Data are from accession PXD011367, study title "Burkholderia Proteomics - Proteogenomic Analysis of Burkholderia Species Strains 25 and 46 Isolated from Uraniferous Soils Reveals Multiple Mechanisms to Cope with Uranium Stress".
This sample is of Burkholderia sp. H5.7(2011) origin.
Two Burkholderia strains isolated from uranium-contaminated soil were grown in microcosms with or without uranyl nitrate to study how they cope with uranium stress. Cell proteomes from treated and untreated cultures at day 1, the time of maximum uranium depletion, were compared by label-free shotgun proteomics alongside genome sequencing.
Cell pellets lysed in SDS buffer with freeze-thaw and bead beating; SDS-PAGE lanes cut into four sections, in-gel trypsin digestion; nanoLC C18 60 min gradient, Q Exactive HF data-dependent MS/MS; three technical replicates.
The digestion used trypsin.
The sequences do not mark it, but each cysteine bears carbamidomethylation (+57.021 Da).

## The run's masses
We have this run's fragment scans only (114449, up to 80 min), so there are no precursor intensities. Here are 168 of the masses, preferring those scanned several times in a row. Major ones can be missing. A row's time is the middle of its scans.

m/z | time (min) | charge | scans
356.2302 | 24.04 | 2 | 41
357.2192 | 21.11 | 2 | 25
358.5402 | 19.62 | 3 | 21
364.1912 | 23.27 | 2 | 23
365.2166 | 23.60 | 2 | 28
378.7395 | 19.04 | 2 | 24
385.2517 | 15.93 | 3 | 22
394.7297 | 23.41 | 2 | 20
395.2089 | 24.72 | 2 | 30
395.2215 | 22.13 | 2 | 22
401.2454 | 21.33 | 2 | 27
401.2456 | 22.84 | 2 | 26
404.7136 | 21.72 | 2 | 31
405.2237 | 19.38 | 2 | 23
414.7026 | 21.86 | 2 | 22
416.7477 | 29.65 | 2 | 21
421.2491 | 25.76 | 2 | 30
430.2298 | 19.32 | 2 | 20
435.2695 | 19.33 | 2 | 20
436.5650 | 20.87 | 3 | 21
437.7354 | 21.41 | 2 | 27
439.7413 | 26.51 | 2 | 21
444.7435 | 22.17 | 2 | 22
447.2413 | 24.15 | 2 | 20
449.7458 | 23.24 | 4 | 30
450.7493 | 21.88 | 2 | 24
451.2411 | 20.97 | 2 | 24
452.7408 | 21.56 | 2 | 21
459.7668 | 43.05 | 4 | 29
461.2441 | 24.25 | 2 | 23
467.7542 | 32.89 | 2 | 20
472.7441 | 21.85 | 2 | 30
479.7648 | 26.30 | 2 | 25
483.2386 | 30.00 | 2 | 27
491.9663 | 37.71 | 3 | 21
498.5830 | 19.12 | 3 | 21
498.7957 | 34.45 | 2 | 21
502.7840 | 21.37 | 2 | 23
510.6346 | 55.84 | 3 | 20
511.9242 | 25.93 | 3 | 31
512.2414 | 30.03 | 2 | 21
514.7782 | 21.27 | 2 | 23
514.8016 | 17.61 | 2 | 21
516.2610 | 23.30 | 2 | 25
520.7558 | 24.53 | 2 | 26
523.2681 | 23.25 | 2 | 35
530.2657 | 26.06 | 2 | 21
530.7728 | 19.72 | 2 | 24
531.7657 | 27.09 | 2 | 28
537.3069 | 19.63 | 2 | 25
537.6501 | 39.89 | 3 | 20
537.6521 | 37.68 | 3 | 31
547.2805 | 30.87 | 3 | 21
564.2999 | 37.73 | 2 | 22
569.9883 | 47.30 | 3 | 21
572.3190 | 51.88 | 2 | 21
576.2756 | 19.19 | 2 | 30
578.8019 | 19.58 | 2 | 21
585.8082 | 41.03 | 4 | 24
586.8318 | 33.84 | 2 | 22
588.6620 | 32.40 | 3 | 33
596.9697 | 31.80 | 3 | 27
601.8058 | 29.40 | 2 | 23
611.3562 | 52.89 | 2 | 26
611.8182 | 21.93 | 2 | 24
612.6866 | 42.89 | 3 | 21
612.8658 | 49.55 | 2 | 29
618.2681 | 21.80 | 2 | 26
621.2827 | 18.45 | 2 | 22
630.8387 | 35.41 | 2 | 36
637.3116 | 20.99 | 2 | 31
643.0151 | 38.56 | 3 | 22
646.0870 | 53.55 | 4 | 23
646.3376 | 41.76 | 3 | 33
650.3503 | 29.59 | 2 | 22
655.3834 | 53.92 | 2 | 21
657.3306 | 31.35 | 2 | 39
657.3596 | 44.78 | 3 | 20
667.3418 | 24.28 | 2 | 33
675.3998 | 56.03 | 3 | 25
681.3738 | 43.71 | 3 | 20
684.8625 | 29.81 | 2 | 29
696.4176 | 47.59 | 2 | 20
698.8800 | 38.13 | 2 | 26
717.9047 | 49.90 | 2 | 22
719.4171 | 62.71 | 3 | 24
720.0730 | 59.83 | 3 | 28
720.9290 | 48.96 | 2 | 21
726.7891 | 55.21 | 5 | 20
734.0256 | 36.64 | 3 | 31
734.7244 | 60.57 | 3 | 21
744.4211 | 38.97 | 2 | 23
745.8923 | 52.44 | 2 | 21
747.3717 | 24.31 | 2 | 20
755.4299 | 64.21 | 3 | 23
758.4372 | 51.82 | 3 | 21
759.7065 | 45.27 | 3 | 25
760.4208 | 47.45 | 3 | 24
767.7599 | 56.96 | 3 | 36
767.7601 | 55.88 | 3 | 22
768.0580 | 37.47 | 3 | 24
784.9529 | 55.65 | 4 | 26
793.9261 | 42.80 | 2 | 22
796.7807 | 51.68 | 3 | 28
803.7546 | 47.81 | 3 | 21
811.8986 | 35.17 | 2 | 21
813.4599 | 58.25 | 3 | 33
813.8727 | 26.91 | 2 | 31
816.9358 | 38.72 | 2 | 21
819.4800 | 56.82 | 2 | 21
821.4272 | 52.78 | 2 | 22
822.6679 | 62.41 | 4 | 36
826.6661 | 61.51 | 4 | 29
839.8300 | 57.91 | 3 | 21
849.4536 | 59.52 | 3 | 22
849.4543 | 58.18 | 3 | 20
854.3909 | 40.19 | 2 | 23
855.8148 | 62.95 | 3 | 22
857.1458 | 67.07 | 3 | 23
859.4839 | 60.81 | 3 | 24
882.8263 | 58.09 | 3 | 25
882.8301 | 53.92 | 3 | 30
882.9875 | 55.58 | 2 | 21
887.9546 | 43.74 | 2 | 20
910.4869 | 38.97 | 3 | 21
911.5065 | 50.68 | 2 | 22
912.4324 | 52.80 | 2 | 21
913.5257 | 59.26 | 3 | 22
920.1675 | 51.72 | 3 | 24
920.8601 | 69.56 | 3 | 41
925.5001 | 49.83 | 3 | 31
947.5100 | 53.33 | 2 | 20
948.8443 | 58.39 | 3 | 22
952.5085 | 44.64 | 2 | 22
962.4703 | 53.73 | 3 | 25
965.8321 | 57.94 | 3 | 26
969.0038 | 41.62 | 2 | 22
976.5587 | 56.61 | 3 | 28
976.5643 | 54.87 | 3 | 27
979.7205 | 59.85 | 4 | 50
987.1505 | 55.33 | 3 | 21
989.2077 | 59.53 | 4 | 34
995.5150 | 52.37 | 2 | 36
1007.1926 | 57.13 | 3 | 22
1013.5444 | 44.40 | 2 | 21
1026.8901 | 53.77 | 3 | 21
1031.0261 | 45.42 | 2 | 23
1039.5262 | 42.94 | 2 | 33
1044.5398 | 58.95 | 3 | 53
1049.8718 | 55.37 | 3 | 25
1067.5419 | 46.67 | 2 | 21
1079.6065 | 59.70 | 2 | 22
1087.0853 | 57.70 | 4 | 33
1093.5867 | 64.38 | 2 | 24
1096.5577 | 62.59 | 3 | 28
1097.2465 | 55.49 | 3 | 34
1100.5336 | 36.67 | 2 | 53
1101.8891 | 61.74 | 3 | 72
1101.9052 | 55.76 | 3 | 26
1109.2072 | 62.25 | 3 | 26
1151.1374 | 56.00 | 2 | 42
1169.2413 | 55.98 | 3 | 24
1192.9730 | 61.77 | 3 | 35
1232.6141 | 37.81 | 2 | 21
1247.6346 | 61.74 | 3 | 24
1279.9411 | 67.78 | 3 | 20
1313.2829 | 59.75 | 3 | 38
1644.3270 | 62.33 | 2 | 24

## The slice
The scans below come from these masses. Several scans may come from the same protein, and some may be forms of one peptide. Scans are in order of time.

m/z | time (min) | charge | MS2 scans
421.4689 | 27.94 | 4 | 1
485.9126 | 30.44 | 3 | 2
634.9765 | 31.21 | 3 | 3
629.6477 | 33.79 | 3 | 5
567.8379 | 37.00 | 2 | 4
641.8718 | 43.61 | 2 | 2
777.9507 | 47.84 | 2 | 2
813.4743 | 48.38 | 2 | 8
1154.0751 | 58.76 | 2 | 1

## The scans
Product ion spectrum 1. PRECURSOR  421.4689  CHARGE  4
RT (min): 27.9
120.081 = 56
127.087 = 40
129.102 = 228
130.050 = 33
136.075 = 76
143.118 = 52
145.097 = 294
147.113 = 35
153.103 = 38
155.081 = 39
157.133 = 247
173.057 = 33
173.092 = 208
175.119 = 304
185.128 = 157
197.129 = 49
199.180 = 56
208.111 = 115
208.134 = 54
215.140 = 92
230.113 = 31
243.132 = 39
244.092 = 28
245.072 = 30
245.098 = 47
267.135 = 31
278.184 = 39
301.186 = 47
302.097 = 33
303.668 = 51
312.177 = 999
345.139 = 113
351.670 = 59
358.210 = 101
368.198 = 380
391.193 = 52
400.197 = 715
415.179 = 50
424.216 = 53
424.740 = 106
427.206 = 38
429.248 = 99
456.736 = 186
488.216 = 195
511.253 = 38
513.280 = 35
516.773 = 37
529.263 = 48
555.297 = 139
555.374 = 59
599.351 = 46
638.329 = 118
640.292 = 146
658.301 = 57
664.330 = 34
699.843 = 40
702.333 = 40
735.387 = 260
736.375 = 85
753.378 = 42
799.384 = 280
Peptide call: LATAGDEILPM(ox)KDHR (prob. 0.99)
Ion assignments:
312.177,y2
400.197,y6++
368.198,y6-CH4SO++
175.119,y1
145.097,AT-CO internal
799.384,y6
735.387,y6-CH4SO
157.133,a2
173.092,AT internal
488.216,PM(ox)KD internal
456.736,y7++
185.128,b2
640.292,b7-H2O
555.297,y4
345.139,TAGD internal
424.740,y7-CH4SO++
215.140,EI-CO internal
351.670,y5++
658.301,b7
391.193,y6-H2O++
415.179,GDEI internal
529.263,b6
753.378,b8-H2O
702.333,y5
243.132,EI internal
155.081,AT-H2O internal
511.253,b6-H2O
427.206,y3
513.280,y8++
173.057,GD internal
302.097,GDE internal
230.113,TAG internal
267.135,y6+++
244.092,AGD internal

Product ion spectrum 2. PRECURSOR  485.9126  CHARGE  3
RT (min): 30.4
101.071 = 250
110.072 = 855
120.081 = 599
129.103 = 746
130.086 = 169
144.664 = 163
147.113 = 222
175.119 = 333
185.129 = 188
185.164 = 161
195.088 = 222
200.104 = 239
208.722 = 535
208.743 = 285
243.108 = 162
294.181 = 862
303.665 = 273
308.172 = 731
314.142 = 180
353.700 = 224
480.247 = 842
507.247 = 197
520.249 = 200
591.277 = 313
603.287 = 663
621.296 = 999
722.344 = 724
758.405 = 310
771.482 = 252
Peptide call: none found

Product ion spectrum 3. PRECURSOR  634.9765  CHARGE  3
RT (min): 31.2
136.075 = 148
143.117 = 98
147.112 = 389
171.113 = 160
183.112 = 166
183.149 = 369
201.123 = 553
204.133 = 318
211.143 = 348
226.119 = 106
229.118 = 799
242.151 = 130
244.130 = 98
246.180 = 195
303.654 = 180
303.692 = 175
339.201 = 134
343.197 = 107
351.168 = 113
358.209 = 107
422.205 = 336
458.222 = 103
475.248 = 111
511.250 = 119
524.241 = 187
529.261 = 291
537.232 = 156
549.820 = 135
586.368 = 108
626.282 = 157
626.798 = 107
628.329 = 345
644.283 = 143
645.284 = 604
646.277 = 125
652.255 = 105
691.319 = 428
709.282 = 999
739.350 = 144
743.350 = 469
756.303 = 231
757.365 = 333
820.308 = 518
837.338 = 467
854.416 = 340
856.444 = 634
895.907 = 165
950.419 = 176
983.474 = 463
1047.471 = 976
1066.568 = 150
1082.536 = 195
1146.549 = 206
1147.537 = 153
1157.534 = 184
Peptide call: IDADDKVVPLQGDDAM(ox)GK (prob. 0.99)
Ion assignments:
709.282,y7
1047.471,y10
229.118,b2
856.444,b8
645.284,y7-CH4SO
201.123,a2
820.308,y8-NH3
837.338,y8
983.474,y10-CH4SO
147.112,y1
183.149,PL-CO internal
211.143,PL internal
422.205,y4
757.365,b7
204.133,y2
1146.549,y11
524.241,y10++
950.419,y9
537.232,y5
1066.568,b10
739.350,b7-H2O
339.201,PLQ internal
242.151,LQ internal
511.250,PLQGD internal
351.168,y3
358.209,y4-CH4SO
343.197,DKV internal
652.255,y6
458.222,DDKV internal
244.130,DK internal

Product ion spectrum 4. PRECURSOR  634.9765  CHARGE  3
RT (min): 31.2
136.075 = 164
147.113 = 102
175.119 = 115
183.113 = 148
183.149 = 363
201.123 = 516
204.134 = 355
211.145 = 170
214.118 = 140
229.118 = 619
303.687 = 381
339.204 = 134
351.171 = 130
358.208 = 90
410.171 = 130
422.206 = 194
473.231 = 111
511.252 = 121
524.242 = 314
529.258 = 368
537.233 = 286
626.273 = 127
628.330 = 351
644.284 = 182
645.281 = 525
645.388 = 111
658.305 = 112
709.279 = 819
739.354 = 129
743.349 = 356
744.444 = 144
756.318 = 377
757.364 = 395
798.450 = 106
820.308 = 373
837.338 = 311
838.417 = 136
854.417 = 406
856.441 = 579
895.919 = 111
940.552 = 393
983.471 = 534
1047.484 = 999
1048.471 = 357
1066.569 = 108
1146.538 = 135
Same precursor as scan 3 and at about the same time. Shared peaks include scan 3's y3, y4, y5, y7, y8, y10, y10++ and y11.
Peptide call: IDADDKVVPLQGDDAM(ox)GK (prob. 0.99)
Ion assignments:
1047.484,y10
709.279,y7
229.118,b2
856.441,b8
645.281,y7-CH4SO
201.123,a2
757.364,b7
820.308,y8-NH3
183.149,PL-CO internal
204.134,y2
524.242,y10++
837.338,y8
537.233,y5
422.206,y4
211.145,PL internal
1146.538,y11
339.204,PLQ internal
351.171,y3
410.171,y8-H2O++
739.354,b7-H2O
511.252,PLQGD internal
658.305,b6
473.231,y5-CH4SO
1066.569,b10
147.113,y1
358.208,y4-CH4SO

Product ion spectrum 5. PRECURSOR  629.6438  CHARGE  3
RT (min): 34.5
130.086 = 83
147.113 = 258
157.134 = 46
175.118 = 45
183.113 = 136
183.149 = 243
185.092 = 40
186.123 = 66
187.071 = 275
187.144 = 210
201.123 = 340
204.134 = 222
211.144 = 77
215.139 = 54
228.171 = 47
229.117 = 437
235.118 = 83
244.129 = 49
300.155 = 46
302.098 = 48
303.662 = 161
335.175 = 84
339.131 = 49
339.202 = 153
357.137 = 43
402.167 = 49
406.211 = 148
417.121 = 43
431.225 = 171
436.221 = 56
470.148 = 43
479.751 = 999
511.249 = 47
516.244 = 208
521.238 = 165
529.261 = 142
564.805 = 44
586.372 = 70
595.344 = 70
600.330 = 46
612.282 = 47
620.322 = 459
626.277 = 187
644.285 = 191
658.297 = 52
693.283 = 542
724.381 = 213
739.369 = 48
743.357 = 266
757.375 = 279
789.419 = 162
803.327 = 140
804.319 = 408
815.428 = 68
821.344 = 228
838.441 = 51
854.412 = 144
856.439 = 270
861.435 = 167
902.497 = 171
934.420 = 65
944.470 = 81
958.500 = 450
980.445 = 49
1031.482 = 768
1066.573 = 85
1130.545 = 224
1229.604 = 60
Against scan 3, this peptide measures about 16.00 Da lighter. Shared peaks include that scan's b2, b7, b8, b10, y1 and y2. Shifted by that mass: that scan's y3 to 335.175, y4 to 406.211, y5 to 521.238, y7 to 693.283, y8 to 821.344.
Peptide call: IDADDKVVPLQGDDAMGK (prob. 0.99)
Ion assignments:
1031.482,y10
693.283,y7
229.117,b2
804.319,y8-NH3
201.123,a2
757.375,b7
187.071,DA internal
856.439,b8
147.113,y1
183.149,PL-CO internal
821.344,y8
1130.545,y11
204.134,y2
516.244,y10++
626.277,PLQGDD internal
521.238,y5
339.202,PLQ internal
406.211,y4
803.327,y8-H2O
1066.573,b10
335.175,y3
130.086,y1-NH3
211.144,PL internal
186.123,y2-H2O
934.420,y9
1229.604,y12
658.297,b6
244.129,DK internal
402.167,y8-H2O++
739.369,b7-H2O
302.098,DAD internal
511.249,PLQGD internal
228.171,KV internal
300.155,b3

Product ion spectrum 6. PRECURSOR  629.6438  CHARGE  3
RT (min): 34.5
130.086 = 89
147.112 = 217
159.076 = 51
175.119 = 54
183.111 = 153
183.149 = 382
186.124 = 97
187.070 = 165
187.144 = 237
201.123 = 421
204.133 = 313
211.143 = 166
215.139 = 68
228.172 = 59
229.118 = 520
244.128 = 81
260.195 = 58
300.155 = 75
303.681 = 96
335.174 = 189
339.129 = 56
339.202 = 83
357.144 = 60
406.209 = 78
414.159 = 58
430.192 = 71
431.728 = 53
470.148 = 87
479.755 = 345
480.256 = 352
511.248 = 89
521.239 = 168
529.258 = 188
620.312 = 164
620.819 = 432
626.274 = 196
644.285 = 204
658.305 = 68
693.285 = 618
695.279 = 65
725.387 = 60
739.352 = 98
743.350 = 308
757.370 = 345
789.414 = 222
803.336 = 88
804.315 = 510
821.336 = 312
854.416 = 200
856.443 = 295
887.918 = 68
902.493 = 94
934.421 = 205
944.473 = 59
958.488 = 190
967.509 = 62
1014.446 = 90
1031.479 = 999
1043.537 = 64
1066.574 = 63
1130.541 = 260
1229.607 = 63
Same precursor as scan 5 and at about the same time. Recurring here: that scan's y4, y5, y7, y8, y9, y10, y11 and y12.
Peptide call: IDADDKVVPLQGDDAMGK (prob. 0.99)
Ion assignments:
1031.479,y10
693.285,y7
229.118,b2
804.315,y8-NH3
201.123,a2
183.149,PL-CO internal
757.370,b7
204.133,y2
821.336,y8
856.443,b8
1130.541,y11
147.112,y1
934.421,y9
626.274,PLQGDD internal
335.174,y3
521.239,y5
211.143,PL internal
187.070,DA internal
739.352,b7-H2O
186.124,y2-H2O
1014.446,y10-NH3
511.248,PLQGD internal
130.086,y1-NH3
803.336,y8-H2O
339.202,PLQ internal
244.128,DK internal
406.209,y4
300.155,b3
430.192,ADDK internal
658.305,b6
1229.607,y12
1066.574,b10
228.172,KV internal
159.076,DA-CO internal

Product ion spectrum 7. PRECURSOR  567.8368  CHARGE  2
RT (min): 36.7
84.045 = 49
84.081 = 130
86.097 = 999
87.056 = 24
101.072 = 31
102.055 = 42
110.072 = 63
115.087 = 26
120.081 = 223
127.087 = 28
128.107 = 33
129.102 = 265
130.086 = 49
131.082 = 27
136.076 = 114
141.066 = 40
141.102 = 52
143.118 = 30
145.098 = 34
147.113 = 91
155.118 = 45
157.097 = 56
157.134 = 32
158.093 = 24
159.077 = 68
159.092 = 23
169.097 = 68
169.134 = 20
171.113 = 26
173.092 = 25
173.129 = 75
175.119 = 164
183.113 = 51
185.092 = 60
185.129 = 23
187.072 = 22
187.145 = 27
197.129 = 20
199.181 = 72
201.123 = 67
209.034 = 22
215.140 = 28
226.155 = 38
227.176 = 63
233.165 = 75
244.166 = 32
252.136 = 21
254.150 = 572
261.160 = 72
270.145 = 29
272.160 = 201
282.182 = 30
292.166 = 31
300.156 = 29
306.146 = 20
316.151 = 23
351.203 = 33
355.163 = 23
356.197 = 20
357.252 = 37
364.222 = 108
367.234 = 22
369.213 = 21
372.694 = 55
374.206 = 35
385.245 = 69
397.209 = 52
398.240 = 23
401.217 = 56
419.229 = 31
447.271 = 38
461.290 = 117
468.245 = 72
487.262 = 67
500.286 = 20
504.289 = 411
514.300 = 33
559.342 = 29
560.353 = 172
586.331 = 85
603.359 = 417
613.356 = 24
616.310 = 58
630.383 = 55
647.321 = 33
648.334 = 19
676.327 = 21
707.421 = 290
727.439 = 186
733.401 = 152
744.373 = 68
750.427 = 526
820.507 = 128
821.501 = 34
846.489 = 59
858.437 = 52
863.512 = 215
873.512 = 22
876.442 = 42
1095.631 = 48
Peptide call: no reliable match

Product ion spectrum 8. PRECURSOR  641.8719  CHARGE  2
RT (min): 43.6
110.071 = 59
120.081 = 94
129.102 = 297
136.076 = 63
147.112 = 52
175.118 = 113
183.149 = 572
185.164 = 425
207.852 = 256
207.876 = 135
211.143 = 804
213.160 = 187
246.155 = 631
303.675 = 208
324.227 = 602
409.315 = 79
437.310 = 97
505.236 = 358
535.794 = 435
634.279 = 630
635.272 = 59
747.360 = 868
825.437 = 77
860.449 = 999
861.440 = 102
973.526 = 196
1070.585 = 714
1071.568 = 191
Peptide call: VLPLLIESGDAR (prob. 0.99)
Ion assignments:
860.449,y8
747.360,y7
211.143,LP internal
1070.585,y10
246.155,y2
634.279,y6
324.227,LPL internal
183.149,LP-CO internal
535.794,y10++
185.164,a2
505.236,y5
973.526,y9
213.160,b2
175.118,y1
437.310,LPLL internal

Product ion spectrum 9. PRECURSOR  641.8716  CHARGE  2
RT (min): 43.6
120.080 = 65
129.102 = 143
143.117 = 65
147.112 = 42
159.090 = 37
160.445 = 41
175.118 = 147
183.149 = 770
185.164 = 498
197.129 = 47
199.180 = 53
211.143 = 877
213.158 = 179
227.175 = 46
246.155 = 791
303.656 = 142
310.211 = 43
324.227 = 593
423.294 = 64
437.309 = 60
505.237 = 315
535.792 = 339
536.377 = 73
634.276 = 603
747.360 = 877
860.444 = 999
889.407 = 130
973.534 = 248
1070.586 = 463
The same precursor as scan 8 and at about the same time. Recurring here: that scan's y2, y5, y6, y7, y8, y9, y10 and y10++.
Peptide call: VLPLLIESGDAR (prob. 0.99)
Ion assignments:
860.444,y8
747.360,y7
211.143,LP internal
246.155,y2
183.149,LP-CO internal
634.276,y6
324.227,LPL internal
185.164,a2
1070.586,y10
535.792,y10++
505.237,y5
973.534,y9
213.158,b2
175.118,y1
536.377,b5
423.294,b4
437.309,LPLL internal
199.180,LL-CO internal
227.175,LL internal
310.211,b3

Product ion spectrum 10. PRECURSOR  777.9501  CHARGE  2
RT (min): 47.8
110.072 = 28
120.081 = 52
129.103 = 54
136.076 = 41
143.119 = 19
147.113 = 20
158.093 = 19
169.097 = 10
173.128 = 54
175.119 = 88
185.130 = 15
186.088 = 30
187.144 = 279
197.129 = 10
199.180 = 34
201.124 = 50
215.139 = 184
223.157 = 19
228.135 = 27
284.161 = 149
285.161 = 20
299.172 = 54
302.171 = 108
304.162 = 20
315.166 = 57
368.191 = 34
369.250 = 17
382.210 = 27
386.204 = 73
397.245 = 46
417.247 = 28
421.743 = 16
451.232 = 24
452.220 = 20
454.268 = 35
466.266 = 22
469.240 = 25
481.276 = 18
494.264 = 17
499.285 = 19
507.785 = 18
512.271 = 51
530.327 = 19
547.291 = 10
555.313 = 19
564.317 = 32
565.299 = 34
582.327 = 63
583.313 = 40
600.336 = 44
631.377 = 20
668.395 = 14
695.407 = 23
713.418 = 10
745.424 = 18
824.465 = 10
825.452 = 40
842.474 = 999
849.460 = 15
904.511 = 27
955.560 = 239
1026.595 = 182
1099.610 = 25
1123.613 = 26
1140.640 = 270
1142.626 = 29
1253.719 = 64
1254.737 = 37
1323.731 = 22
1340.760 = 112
Peptide call: TLSLNALPNTLLER (prob. 0.99)
Ion assignments:
842.474,y7
187.144,a2
1140.640,y10
955.560,y8
215.139,b2
1026.595,y9
284.161,b3-H2O
1340.760,y12
302.171,b3
175.119,y1
386.204,SLNA internal
1253.719,y11
582.327,b6-H2O
315.166,SLN internal
173.128,LS-CO internal
299.172,LNA internal
512.271,b5-NH3
201.124,LS internal
397.245,b4-H2O
600.336,b6
583.313,b6-NH3
825.452,y7-NH3
186.088,NA internal
417.247,y3
228.135,LN internal
1123.613,y10-NH3
695.407,b7-H2O
1323.731,y12-NH3
631.377,y5
304.162,y2
158.093,y1-NH3
530.327,y4
745.424,y6
421.743,y7++
185.130,AL internal
197.129,b2-H2O
713.418,b7
824.465,y7-H2O

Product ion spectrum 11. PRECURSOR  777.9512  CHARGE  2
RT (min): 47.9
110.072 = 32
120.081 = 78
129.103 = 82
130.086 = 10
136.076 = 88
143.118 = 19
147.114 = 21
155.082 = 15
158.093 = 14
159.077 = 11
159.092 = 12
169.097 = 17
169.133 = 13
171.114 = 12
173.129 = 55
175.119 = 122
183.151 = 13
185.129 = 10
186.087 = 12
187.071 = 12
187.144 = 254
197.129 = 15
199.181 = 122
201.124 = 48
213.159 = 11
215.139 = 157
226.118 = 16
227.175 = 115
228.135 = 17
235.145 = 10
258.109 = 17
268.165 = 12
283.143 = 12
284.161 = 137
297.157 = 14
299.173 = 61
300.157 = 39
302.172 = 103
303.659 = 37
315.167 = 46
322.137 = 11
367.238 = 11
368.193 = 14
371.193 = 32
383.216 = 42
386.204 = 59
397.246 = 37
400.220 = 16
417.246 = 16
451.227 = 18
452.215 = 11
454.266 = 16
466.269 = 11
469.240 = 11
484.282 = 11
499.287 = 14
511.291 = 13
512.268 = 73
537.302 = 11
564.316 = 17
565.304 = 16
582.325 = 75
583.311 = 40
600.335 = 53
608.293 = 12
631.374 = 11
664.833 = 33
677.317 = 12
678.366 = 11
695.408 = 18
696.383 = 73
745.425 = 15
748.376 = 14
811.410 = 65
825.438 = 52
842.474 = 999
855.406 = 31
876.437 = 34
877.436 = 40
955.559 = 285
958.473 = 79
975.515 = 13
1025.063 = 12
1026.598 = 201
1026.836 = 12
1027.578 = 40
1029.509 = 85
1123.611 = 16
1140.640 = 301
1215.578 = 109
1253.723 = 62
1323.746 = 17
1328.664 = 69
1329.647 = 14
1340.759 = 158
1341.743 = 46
The same precursor as scan 10 and at about the same time. The peaks in common include scan 10's y5, y6, y7, y8, y9, y10, y11 and y12.
Peptide call: TLSLNALPNTLLER (prob. 0.99)
Ion assignments:
842.474,y7
1140.640,y10
955.559,y8
187.144,a2
1026.598,y9
1340.759,y12
215.139,b2
284.161,b3-H2O
199.181,LL-CO internal
175.119,y1
227.175,LL internal
302.172,b3
582.325,b6-H2O
512.268,b5-NH3
1253.723,y11
299.173,LNA internal
386.204,SLNA internal
173.129,LS-CO internal
600.335,b6
201.124,LS internal
315.167,SLN internal
583.311,b6-NH3
397.246,b4-H2O
695.408,b7-H2O
228.135,LN internal
1123.611,y10-NH3
417.246,y3
400.220,y3-NH3
745.425,y6
197.129,b2-H2O
158.093,y1-NH3
297.157,SLN-H2O internal
511.291,b5-H2O
186.087,NA internal
631.374,y5
185.129,AL internal

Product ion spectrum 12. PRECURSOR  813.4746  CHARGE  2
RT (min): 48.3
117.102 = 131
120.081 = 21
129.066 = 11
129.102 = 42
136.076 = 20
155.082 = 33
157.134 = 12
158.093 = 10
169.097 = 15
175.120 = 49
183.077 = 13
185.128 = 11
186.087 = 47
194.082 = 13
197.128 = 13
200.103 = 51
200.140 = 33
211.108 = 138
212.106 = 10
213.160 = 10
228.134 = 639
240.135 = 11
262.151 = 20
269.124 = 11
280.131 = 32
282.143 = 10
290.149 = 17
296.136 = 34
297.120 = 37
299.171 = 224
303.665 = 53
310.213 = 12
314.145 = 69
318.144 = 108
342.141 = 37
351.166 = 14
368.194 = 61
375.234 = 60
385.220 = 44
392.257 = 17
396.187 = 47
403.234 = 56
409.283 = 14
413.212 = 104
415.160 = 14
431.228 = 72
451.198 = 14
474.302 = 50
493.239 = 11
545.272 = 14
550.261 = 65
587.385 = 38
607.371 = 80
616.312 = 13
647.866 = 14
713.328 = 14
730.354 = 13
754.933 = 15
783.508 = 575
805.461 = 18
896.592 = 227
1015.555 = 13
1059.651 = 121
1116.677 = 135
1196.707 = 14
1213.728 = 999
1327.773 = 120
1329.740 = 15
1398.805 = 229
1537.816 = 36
Peptide call: VQANPGYLPVIVLSR (prob. 0.99)
Ion assignments:
1213.728,y11
228.134,b2
783.508,y7
1398.805,y13
896.592,y8
299.171,b3
211.108,b2-NH3
1116.677,y10
1059.651,y9
1327.773,y12
318.144,PGY internal
413.212,b4
607.371,y11++
431.228,PGYL internal
314.145,QAN internal
550.261,b6-NH3
375.234,y3
200.103,QA internal
474.302,y4
175.120,y1
396.187,b4-NH3
186.087,AN internal
385.220,a4
587.385,y5
155.082,PG internal
200.140,a2
136.076,immonium Y
262.151,y2
392.257,y7++
754.933,y14-H2O++
409.283,PVIV internal
713.328,b7-NH3
1196.707,y11-NH3
730.354,b7
197.128,PV internal
310.213,LPV internal
269.124,NPG internal
493.239,b5-NH3
213.160,VI internal
158.093,y1-NH3
282.143,b3-NH3

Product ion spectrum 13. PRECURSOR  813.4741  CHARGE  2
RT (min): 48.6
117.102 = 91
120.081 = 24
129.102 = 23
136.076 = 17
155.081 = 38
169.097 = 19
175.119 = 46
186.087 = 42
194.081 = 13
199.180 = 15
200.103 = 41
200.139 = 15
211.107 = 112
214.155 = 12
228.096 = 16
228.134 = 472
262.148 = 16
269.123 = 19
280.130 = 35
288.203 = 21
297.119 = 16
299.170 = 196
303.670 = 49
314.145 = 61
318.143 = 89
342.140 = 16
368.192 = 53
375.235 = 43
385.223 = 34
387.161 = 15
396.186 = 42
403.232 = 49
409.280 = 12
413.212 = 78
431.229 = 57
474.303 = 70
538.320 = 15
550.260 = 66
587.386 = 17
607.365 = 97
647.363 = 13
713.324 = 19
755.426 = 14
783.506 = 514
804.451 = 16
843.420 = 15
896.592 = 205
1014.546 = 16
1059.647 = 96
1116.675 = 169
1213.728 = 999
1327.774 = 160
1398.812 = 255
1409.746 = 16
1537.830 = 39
Same precursor as scan 12 and at about the same time. The peaks in common include that scan's y7, y8, y9, y10, y11, y11++, y12 and y13.
Peptide call: VQANPGYLPVIVLSR (prob. 0.99)
Ion assignments:
1213.728,y11
783.506,y7
228.134,b2
1398.812,y13
896.592,y8
299.170,b3
1116.675,y10
1327.774,y12
211.107,b2-NH3
607.365,y11++
1059.647,y9
318.143,PGY internal
413.212,b4
474.303,y4
550.260,b6-NH3
314.145,QAN internal
431.229,PGYL internal
175.119,y1
375.235,y3
396.186,b4-NH3
186.087,AN internal
200.103,QA internal
155.081,PG internal
713.324,b7-NH3
269.123,NPG internal
587.386,y5
136.076,immonium Y
262.148,y2
200.139,a2
755.426,y14-NH3++
409.280,PVIV internal

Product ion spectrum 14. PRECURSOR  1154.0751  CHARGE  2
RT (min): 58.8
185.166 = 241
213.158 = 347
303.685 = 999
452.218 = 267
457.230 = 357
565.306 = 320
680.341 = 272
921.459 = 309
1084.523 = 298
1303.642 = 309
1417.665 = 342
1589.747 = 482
Peptide call: VIEDLFTADFAYLQDLYNR selected as M+1 (prob. 0.90)
Ion assignments:
1589.747,y13
457.230,b4
213.158,b2
1417.665,y11
565.306,y4
921.459,y7
1084.523,y8
680.341,y5
452.218,y3
185.166,a2

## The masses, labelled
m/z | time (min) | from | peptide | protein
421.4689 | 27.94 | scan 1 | LATAGDEILPM(ox)KDHR | Phage tail assembly protein (A0A118Y978)
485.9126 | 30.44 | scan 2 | not assigned | -
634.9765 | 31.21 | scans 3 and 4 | IDADDKVVPLQGDDAM(ox)GK | Phage tail assembly protein (A0A118Y978)
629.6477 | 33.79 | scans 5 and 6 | IDADDKVVPLQGDDAMGK | Phage tail assembly protein (A0A118Y978)
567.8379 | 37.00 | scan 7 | not assigned | -
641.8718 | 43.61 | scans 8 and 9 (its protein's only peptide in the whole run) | VLPLLIESGDAR | recC (rests on one peptide)
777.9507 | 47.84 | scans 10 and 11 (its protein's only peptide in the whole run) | TLSLNALPNTLLER | Chromosome partitioning protein ParB (A0A103Z6C0) (rests on one peptide)
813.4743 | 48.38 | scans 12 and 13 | VQANPGYLPVIVLSR | Phage tail assembly protein (A0A118Y978)
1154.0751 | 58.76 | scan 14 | VIEDLFTADFAYLQDLYNR selected as M+1 | Phage tail assembly protein (A0A118Y978)

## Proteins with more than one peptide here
- Scans 1, 3, 4, 5, 6, 12, 13 and 14: 4 peptides of Phage tail assembly protein (WJ68_12375, A0A118Y978, Burkholderia ubonensis). These scans cover residues 31-60, 75-93 and 97-114 of its 118 residues.